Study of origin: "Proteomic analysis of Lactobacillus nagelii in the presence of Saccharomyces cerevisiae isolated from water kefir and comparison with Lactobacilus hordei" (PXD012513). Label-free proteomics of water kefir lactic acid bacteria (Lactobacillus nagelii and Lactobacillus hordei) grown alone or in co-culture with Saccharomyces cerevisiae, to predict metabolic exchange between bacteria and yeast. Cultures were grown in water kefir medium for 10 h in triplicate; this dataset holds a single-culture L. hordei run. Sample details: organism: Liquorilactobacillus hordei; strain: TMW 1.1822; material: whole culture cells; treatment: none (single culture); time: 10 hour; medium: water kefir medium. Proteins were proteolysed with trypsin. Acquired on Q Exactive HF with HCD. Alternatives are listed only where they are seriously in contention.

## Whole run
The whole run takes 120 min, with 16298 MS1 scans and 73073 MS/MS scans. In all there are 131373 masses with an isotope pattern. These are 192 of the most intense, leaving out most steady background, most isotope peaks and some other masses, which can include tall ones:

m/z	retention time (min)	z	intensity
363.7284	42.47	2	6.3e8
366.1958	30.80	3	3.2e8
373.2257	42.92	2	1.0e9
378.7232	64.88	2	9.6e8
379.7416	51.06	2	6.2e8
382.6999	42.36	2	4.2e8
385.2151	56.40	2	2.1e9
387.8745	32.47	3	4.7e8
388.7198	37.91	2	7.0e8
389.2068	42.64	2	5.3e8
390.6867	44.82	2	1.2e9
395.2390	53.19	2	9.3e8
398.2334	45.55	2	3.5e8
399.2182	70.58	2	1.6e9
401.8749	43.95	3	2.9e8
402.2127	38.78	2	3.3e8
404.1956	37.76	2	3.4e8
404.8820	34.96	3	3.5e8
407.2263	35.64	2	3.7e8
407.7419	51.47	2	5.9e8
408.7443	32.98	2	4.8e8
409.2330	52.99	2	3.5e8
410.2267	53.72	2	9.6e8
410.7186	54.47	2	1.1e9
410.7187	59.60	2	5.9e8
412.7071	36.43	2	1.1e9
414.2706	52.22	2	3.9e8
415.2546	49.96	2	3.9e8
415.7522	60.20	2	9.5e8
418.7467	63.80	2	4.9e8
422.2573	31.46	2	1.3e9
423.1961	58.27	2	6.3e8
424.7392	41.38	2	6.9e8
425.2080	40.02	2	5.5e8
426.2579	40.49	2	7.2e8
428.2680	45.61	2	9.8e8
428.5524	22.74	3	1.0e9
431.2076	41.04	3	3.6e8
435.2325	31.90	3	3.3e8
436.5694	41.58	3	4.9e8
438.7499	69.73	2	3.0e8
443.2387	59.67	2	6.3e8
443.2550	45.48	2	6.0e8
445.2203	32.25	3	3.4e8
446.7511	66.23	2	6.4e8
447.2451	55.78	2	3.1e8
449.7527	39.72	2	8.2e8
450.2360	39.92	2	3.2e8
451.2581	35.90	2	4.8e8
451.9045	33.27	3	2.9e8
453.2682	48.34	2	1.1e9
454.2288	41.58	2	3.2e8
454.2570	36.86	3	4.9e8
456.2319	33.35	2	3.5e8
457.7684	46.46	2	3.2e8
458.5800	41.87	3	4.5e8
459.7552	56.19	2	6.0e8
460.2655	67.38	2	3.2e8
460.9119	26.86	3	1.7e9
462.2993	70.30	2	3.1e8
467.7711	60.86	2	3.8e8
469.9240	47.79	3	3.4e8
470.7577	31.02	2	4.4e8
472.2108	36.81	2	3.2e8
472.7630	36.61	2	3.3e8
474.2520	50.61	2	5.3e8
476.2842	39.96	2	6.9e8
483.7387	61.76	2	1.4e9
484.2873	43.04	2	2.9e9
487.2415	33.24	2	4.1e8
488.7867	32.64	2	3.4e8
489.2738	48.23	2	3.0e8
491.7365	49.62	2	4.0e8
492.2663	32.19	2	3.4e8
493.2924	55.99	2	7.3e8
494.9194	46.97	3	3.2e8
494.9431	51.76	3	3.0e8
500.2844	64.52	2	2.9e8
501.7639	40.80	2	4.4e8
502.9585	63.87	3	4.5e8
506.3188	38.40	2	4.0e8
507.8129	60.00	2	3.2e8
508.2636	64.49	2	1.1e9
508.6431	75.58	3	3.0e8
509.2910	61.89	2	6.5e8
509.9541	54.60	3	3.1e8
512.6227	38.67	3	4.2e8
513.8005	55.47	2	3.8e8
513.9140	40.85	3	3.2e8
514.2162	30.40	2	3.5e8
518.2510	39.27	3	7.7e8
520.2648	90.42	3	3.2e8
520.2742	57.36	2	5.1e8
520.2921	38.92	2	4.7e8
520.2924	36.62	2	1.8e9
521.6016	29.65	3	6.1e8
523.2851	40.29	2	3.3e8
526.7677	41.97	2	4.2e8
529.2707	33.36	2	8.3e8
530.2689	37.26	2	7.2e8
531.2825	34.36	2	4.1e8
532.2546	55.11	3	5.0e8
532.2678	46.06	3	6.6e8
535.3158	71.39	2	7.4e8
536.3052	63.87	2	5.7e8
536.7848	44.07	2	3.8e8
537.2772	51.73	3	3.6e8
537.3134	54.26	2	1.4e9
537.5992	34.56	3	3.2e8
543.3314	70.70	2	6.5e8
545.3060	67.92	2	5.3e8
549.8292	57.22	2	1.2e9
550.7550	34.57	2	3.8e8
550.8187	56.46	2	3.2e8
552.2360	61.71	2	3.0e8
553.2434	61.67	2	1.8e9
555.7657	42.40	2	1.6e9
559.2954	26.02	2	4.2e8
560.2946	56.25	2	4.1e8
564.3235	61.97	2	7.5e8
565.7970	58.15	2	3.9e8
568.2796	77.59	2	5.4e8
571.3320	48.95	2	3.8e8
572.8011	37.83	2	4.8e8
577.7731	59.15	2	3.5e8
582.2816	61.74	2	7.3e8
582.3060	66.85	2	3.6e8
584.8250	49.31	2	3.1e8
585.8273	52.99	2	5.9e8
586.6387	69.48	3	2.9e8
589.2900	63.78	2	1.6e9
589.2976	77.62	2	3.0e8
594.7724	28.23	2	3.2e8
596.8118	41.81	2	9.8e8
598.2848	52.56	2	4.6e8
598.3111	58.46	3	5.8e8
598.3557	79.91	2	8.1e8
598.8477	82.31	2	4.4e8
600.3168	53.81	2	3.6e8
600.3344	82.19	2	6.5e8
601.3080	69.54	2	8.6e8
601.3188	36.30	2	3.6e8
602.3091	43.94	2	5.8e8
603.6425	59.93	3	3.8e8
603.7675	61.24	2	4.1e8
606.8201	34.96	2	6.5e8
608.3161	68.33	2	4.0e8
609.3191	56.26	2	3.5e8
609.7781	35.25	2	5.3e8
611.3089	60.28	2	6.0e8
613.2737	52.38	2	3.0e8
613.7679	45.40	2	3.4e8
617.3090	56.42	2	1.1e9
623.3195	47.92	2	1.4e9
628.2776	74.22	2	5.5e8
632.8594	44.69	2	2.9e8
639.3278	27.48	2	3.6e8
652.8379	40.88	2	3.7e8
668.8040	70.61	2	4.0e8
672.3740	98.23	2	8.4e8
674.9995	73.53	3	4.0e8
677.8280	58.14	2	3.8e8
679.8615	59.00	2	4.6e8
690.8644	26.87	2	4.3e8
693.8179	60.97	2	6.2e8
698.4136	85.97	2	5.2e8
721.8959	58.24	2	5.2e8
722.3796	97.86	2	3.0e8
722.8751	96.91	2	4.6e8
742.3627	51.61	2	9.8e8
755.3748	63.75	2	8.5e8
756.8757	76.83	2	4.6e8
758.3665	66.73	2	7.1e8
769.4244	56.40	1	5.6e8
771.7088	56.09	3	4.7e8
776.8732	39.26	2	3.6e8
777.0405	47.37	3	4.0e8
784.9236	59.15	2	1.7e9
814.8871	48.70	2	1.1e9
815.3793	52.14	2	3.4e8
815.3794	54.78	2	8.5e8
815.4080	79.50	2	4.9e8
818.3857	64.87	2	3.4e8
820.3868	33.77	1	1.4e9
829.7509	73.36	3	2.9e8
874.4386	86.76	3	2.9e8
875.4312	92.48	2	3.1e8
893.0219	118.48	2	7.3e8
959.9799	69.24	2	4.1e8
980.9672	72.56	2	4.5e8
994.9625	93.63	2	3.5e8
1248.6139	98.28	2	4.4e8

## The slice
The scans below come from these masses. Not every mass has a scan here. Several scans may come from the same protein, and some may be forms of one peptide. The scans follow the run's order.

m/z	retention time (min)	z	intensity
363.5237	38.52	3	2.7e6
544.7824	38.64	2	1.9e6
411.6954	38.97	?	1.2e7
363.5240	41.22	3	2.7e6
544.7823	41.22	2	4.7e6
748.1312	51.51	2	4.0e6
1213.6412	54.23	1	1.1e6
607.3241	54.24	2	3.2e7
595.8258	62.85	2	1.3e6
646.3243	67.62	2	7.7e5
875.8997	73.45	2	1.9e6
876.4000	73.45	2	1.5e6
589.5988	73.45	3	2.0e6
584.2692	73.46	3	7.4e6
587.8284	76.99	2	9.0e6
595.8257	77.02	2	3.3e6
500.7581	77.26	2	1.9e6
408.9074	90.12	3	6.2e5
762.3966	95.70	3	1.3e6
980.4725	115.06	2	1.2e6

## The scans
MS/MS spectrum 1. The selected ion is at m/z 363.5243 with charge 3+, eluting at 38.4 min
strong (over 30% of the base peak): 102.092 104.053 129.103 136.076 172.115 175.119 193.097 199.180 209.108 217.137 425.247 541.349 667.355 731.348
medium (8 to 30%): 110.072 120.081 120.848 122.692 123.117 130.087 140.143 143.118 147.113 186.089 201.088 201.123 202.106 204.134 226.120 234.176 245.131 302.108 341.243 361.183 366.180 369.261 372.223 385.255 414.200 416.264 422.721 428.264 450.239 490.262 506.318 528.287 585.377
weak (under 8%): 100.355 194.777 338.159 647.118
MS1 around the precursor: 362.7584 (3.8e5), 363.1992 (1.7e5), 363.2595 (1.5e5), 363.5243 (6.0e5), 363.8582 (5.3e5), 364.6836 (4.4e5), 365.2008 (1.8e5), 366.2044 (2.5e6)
Identified fragments: y1 +K 147.113, y4 +VGM[Oxidation] 450.239, y7 +GSH 731.348, y7²⁺ 366.180, y8²⁺ +I 422.721, b2 +ML 245.131, y1-H2O 129.103, y1-NH3 130.087, y7-CH4SO 667.355, y8-NH3²⁺ 414.200, a2 217.137, imm M 104.053, imm H 110.072
ID: MLIGSHVGM[Oxidation]K (very likely)
Protein: Probable endonuclease 4 (nfo, A0A3Q8CM03, Liquorilactobacillus hordei)

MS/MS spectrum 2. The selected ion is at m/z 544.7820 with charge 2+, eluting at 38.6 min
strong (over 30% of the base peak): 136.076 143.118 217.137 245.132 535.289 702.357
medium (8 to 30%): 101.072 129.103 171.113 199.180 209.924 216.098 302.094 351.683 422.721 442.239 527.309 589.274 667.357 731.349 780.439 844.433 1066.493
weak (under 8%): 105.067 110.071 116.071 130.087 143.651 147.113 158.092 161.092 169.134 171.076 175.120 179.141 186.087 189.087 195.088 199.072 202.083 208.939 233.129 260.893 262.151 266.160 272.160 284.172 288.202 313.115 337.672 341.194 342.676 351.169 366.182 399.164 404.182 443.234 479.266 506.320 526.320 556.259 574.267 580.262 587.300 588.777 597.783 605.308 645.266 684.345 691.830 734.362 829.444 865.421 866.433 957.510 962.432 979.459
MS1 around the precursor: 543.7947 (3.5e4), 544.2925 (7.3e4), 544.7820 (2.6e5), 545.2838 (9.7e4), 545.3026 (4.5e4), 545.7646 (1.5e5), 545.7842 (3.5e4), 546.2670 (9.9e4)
Same neutral mass as scan 1, at another charge and at about the same time. Recurring here: that scan's b2, y1, y7, y7²⁺ and y8²⁺.
Identified fragments: y1 +K 147.113, y3 +GM[Oxidation] 351.169, y5 +HV 587.300, y6²⁺ +S 337.672, y7 +G 731.349, y7²⁺ 366.182, y8 +I 844.433, y8²⁺ 422.721, y9 +L 957.510, y9²⁺ 479.266, b2 +ML 245.132, y1-H2O 129.103, y1-NH3 130.087, y7-CH4SO 667.357, y8-CH4SO 780.439, a2 217.137, imm H 110.071
ID: MLIGSHVGM[Oxidation]K (near certain)
Protein: Probable endonuclease 4 (nfo, A0A3Q8CM03, Liquorilactobacillus hordei)

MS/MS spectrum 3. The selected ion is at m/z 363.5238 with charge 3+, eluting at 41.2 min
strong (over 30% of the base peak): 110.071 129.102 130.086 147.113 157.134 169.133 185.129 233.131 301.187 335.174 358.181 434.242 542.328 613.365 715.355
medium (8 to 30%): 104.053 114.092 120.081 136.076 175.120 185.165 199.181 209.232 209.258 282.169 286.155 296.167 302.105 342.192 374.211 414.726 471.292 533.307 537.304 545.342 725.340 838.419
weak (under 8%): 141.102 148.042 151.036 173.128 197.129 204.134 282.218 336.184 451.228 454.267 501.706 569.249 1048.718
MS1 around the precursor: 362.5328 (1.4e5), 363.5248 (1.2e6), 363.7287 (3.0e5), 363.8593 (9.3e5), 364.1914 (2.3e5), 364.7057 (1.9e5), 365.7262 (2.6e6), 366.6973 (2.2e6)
Identified fragments: y1 +K 147.113, y3 +GM 335.174, y4 +V 434.242, y5²⁺ +H 286.155, y7 +GS 715.355, y7²⁺ 358.181, y8²⁺ +I 414.726, b3 +M[Oxidation]LI 374.211, y1-H2O 129.102, y1-NH3 130.086, b2-CH4SO 197.129, b5-CH4SO 454.267, a2 233.131, prec-CH4SO³⁺ 342.192, imm M 104.053, imm H 110.071
ID: M[Oxidation]LIGSHVGMK (near certain)
Protein: Probable endonuclease 4 (nfo, A0A3Q8CM03, Liquorilactobacillus hordei)

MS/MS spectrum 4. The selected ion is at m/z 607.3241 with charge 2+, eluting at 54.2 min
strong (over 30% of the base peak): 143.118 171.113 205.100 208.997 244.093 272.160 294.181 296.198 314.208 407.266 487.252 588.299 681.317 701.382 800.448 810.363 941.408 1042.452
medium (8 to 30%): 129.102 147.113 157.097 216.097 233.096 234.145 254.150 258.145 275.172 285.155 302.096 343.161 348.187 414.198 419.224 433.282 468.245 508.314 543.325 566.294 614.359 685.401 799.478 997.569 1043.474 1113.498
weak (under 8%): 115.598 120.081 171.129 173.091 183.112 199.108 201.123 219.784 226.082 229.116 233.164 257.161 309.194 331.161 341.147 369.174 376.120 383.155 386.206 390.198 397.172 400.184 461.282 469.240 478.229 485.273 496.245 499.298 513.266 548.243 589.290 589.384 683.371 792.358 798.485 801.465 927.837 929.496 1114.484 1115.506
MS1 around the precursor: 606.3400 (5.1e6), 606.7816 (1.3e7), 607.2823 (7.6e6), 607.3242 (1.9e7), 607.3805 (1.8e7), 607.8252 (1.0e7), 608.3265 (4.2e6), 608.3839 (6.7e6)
Identified fragments: y1 +K 147.113, y2 +Q 275.172, y3 +D 390.198, y4 +P 487.252, y5 +T 588.299, y6 +I 701.382, y7 +V 800.448, y8 +E 929.496, b2 +GL 171.113, b3 +N 285.155, b4 +E 414.198, b5 +V 513.266, y1-H2O 129.102, y2-NH3 258.145, y4-H2O 469.240, y6-H2O 683.371, b4-NH3 397.172, a2 143.118, a3 257.161, a5 485.273, internal VIT-H2O 296.198, internal VIT 314.208, internal PDQ 341.147, internal NEV 343.161
ID: GLNEVITPDQK (near certain)
Protein: Probable endonuclease 4 (nfo, A0A3Q8CM03, Liquorilactobacillus hordei)
Probably co-isolated: TNPTLAAPGTIR (2+, m/z 606.34): b2 216.097, y5 543.325, y6 614.359, y7 685.401, y8 798.485

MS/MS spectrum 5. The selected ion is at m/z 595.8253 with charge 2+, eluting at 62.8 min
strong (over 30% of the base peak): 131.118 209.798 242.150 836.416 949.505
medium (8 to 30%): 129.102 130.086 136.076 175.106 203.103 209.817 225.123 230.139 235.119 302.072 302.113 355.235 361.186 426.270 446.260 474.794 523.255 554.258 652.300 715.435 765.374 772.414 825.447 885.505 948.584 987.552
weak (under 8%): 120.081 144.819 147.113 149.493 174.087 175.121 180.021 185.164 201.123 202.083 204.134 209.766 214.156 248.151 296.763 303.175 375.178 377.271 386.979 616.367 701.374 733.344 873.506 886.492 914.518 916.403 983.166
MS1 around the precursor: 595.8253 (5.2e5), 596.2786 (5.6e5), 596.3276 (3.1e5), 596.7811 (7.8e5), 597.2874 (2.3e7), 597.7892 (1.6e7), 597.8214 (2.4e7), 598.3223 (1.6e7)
Identified fragments: y1 +K 147.113, y2 +G 204.134, y5 +TM[Oxidation]A 523.255, y6 +E 652.300, y7 +I 765.374, y8 +A 836.416, y9 +I 949.505, b2 +LQ 242.150, b3 +I 355.235, b4 +A 426.270, y1-H2O 129.102, y1-NH3 130.086, y9-CH4SO 885.505, b2-NH3 225.123, a2 214.156
ID: LQIAIETM[Oxidation]AGK (near certain)
Protein: Probable endonuclease 4 (nfo, A0A3Q8CM03, Liquorilactobacillus hordei)

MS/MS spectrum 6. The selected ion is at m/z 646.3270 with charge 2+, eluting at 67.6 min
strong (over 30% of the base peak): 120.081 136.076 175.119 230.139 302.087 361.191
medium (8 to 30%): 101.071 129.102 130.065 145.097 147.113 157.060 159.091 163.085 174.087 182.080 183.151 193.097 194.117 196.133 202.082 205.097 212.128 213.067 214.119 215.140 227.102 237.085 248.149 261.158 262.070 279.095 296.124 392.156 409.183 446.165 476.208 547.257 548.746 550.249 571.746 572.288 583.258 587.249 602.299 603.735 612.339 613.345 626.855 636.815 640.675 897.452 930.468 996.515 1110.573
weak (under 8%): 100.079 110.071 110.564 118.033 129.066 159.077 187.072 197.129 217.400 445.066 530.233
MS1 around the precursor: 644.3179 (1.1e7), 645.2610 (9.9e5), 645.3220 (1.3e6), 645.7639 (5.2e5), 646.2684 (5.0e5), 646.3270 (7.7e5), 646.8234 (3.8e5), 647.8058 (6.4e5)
Identified fragments: nothing assigned
ID: unidentified

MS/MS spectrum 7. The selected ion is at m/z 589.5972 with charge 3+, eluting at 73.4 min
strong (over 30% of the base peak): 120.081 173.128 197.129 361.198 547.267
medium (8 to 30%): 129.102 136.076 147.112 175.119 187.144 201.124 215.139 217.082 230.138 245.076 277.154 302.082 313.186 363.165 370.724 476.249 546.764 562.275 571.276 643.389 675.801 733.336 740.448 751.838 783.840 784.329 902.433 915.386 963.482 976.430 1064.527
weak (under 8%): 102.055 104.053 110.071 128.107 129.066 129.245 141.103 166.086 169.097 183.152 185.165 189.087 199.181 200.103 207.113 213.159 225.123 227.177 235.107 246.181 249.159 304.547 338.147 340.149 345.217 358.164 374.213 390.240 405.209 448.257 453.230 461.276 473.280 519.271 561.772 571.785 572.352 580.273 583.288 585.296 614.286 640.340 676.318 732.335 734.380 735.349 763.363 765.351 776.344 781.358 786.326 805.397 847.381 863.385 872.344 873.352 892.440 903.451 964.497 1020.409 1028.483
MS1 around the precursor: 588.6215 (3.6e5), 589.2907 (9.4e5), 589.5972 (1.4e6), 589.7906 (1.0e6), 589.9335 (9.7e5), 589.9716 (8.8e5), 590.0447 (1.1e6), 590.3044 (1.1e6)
Identified fragments: y1 +R 175.119, y3 +FM 453.230, y6 +GHE 776.344, y7 +A 847.381, y8 +E 976.430, y11²⁺ +M[Oxidation]NI 675.801, y13²⁺ +SE 783.840, b2 +SI 201.124, y13-CH4SO²⁺ 751.838, a2 173.128, imm E 102.055, imm M 104.053, imm H 110.071, imm F 120.081
ID: SISEM[Oxidation]NIEAGHEFMR (very likely)
Protein: Probable endonuclease 4 (nfo, A0A3Q8CM03, Liquorilactobacillus hordei)

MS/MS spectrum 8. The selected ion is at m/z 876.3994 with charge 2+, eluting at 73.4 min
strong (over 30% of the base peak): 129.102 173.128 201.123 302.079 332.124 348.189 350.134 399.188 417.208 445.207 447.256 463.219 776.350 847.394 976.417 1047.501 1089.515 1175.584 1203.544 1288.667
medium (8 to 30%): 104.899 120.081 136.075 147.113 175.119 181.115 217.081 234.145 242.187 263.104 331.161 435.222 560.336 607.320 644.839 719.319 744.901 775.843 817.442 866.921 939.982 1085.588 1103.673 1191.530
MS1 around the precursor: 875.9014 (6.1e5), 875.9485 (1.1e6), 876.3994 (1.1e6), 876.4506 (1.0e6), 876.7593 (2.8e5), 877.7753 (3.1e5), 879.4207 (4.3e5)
Identified fragments: y1 +R 175.119, y5 719.319, y6 +G 776.350, y7 +A 847.394, y8 +E 976.417, y9 +I 1089.515, y10 +N 1203.544, y13²⁺ +SEM 775.843, b2 +SI 201.123, b4-H2O 399.188, a2 173.128, imm F 120.081
ID: SISEMNIEAGHEFMR picked at isotope +1 (near certain)
Protein: Probable endonuclease 4 (nfo, A0A3Q8CM03, Liquorilactobacillus hordei)

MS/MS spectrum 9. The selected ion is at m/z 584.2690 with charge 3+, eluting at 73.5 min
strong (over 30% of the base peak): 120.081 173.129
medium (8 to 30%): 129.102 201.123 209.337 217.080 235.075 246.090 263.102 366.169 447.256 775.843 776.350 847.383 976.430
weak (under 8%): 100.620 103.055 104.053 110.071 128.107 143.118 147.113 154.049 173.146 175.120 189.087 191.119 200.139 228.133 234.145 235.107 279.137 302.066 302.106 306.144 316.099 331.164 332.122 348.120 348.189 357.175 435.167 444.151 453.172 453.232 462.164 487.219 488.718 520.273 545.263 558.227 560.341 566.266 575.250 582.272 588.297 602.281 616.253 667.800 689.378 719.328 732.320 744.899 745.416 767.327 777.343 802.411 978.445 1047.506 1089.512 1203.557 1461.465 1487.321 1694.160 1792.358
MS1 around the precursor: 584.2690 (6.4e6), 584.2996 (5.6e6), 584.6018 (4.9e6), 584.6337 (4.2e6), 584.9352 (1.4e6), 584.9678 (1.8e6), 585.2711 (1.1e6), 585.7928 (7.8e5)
Compared with scan 7, the neutral mass is about 15.98 Da lighter. Recurring here: that scan's b2, y1, y3, y6, y7 and y8. Moved by the same mass, divided by the ion's charge: scan 7's y11²⁺ to 667.800, y13²⁺ to 775.843.
Identified fragments: y1 +R 175.120, y3 +FM 453.232, y4 +E 582.272, y5 +H 719.328, y6 +G 776.350, y7 +A 847.383, y8 +E 976.430, y8²⁺ 488.718, y9 +I 1089.512, y9²⁺ 545.263, y10 +N 1203.557, y10²⁺ 602.281, y11²⁺ +M 667.800, y12²⁺ +E 732.320, y13²⁺ +S 775.843, b2 +SI 201.123, y13-NH3²⁺ 767.327, a2 173.129, internal SE-CO 189.087, internal NI-CO 200.139, internal SE 217.080, internal NI 228.133, internal MN 246.090, internal SEM 348.120, internal NIE 357.175, internal SEMN 462.164, imm M 104.053, imm H 110.071, imm F 120.081
ID: SISEMNIEAGHEFMR (near certain)
Protein: Probable endonuclease 4 (nfo, A0A3Q8CM03, Liquorilactobacillus hordei)

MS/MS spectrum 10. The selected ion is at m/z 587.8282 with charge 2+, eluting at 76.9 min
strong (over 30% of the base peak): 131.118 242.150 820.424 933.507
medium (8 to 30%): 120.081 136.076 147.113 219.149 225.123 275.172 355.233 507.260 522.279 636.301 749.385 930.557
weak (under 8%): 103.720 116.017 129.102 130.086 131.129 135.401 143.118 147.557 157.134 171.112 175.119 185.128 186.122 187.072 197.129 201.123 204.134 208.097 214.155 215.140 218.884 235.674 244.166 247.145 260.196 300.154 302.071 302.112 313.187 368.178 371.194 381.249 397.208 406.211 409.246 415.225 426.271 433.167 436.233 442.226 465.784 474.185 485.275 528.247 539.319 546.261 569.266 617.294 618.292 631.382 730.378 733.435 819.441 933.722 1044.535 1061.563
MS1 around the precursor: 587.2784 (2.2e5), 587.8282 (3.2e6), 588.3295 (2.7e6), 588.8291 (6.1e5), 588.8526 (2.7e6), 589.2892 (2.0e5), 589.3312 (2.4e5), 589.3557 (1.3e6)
Relative to scan 5, this peptide measures about 15.99 Da lighter. The peaks in common include scan 5's b2, b3, b4, y1 and y2. Shifted by that mass: that scan's y5 to 507.260, y6 to 636.301, y7 to 749.385, y8 to 820.424, y9 to 933.507.
Identified fragments: y1 +K 147.113, y2 +G 204.134, y3 +A 275.172, y4 +M 406.211, y5 +T 507.260, y6 +E 636.301, y7 +I 749.385, y8 +A 820.424, y9 +I 933.507, y10 +Q 1061.563, b2 +LQ 242.150, b3 +I 355.233, b4 +A 426.271, y1-H2O 129.102, y1-NH3 130.086, y2-H2O 186.122, y6-H2O 618.292, y10-NH3 1044.535, y10-H2O²⁺ 522.279, b2-NH3 225.123, b4-NH3 409.246, a2 214.155, internal IA-CO 157.134, internal IA 185.128, internal QIA 313.187
ID: LQIAIETMAGK (near certain)
Protein: Probable endonuclease 4 (nfo, A0A3Q8CM03, Liquorilactobacillus hordei)

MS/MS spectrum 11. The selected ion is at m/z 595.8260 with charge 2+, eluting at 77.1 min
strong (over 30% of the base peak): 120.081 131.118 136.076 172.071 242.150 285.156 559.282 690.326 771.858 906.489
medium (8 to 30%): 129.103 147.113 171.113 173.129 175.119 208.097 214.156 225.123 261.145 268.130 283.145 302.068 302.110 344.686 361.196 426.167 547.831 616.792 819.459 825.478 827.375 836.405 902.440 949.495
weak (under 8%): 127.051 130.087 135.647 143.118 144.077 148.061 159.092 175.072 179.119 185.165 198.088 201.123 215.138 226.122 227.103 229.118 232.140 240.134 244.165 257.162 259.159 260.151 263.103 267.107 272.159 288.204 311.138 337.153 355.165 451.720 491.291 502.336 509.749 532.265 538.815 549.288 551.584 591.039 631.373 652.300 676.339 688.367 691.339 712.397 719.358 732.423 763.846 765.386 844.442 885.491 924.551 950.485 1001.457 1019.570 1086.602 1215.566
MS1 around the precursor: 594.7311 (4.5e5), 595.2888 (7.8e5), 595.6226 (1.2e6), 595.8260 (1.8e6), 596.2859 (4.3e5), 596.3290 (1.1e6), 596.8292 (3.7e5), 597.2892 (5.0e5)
The same precursor as scan 5, but 14 min later. Recurring here: that scan's b2, y1, y6, y7, y8 and y9.
Identified fragments: y1 +K 147.113, y6 652.300, y7 +I 765.386, y8 +A 836.405, y9 +I 949.495, b2 +LQ 242.150, y1-H2O 129.103, y1-NH3 130.087, y3-H2O 257.162, b2-NH3 225.123, a2 214.156
ID: LQIAIETM[Oxidation]AGK (near certain)
Protein: Probable endonuclease 4 (nfo, A0A3Q8CM03, Liquorilactobacillus hordei)

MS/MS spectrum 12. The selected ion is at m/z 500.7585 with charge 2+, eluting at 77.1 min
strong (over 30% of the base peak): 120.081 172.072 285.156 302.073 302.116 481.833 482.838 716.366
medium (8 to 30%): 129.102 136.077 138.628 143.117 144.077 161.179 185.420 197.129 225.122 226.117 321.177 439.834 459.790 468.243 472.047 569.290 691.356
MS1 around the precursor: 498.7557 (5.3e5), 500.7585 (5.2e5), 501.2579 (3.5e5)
Identified fragments: y3 +SSK 321.177, y4 +F 468.243, y5 +T 569.290, y6 +F 716.366, b2 +NG 172.072, b3 +L 285.156, y1-H2O 129.102, y4-NH3²⁺ 226.117, a2 144.077, imm F 120.081
ID: NGLFTFSSK (near certain)
Protein: PTS mannose transporter accessory protein ManO (BSQ49_11150, A0A3Q8CTL0, Liquorilactobacillus hordei)

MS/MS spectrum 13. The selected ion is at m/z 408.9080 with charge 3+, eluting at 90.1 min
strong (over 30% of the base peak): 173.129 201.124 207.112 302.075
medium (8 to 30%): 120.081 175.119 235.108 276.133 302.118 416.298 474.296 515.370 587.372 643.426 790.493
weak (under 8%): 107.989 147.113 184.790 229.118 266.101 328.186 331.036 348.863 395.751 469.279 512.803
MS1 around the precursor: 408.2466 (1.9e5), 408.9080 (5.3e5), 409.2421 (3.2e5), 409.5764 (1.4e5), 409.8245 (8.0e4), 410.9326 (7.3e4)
Identified fragments: y1 +R 175.119, y3 +LK 416.298, y4 +V 515.370, y5 +Q 643.426, y6 +F 790.493, y6²⁺ 395.751, y8²⁺ +SF 512.803, b2 +SL 201.124, a2 173.129, internal SF-CO 207.112, internal SF 235.108, internal FQ 276.133, imm F 120.081
ID: SLSFFQVLKR (near certain)
Protein: PTS mannose transporter accessory protein ManO (BSQ49_11150, A0A3Q8CTL0, Liquorilactobacillus hordei)

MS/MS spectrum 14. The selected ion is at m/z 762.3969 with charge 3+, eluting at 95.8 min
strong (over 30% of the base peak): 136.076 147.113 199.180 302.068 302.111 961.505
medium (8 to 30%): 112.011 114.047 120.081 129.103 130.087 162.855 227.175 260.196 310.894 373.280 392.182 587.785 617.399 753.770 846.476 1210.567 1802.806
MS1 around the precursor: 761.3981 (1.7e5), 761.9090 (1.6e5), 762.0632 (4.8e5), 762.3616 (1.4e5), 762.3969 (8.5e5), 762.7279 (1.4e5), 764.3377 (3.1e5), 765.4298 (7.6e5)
Identified fragments: nothing assigned
ID: none found

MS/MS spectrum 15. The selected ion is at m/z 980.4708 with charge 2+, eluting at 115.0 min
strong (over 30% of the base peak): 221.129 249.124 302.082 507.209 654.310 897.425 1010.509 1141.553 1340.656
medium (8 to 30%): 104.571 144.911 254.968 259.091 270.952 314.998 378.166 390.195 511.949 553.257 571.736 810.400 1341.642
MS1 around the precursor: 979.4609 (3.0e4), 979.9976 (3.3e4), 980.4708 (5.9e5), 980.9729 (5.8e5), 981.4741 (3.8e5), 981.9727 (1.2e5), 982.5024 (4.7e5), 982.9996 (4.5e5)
Identified fragments: y3 +NEK 390.195, y4 +Y 553.257, y5 +T 654.310, y7 +GV 810.400, y8 +S 897.425, y9 +I 1010.509, y10 +M 1141.553, y12 +AQ 1340.656, b2 +TF 249.124, b3 +E 378.166, b4 +E 507.209, a2 221.129, internal EE 259.091
ID: TFEEIAQMISGVTYNEK (near certain)
Protein: Probable endonuclease 4 (nfo, A0A3Q8CM03, Liquorilactobacillus hordei)

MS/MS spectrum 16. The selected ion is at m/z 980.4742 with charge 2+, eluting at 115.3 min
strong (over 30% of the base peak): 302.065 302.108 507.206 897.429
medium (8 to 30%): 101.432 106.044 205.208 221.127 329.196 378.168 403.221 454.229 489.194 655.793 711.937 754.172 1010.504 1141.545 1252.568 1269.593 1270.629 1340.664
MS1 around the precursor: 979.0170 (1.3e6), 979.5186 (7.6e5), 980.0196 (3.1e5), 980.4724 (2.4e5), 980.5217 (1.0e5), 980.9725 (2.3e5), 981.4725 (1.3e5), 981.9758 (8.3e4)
The same precursor as scan 15 and at about the same time. Shared peaks include that scan's b3, b4, y8, y9, y10 and y12.
Identified fragments: y8 897.429, y9 +I 1010.504, y10 +M 1141.545, y11 +Q 1269.593, y12 +A 1340.664, b3 +TFE 378.168, b4 +E 507.206, y11-NH3 1252.568, b4-H2O 489.194, a2 221.127
ID: TFEEIAQMISGVTYNEK (very likely)
Protein: Probable endonuclease 4 (nfo, A0A3Q8CM03, Liquorilactobacillus hordei)

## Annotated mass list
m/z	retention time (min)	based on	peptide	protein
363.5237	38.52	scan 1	MLIGSHVGM[Oxidation]K	nfo
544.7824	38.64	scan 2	MLIGSHVGM[Oxidation]K	nfo
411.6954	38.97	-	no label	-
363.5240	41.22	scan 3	M[Oxidation]LIGSHVGMK	nfo
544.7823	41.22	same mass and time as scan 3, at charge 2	M[Oxidation]LIGSHVGMK	nfo
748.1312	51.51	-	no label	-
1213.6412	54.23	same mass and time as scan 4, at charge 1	GLNEVITPDQK	nfo
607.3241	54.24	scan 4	GLNEVITPDQK	nfo
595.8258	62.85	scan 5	LQIAIETM[Oxidation]AGK	nfo
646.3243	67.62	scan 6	no label	-
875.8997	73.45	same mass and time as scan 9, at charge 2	SISEMNIEAGHEFMR	nfo
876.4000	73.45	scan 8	SISEMNIEAGHEFMR picked at isotope +1	nfo
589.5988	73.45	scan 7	SISEM[Oxidation]NIEAGHEFMR	nfo
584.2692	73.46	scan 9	SISEMNIEAGHEFMR	nfo
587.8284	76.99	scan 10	LQIAIETMAGK	nfo
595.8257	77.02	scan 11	LQIAIETM[Oxidation]AGK	nfo
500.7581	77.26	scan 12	NGLFTFSSK	PTS mannose transporter accessory protein ManO (A0A3Q8CTL0)
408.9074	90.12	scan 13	SLSFFQVLKR	PTS mannose transporter accessory protein ManO (A0A3Q8CTL0)
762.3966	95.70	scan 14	no label	-
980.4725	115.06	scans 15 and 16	TFEEIAQMISGVTYNEK	nfo

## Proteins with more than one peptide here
- Scans 1, 2, 3, 4, 5, 7, 8, 9, 10, 11, 15 and 16: 5 peptides of Probable endonuclease 4 (nfo, A0A3Q8CM03, Liquorilactobacillus hordei). These scans cover residues 1-10, 44-58, 128-149 and 156-172 of its 300 residues.
- Scans 12 and 13: 2 peptides of PTS mannose transporter accessory protein ManO (BSQ49_11150, A0A3Q8CTL0, Liquorilactobacillus hordei). These scans cover residues 77-85 and 106-115 of its 121 residues.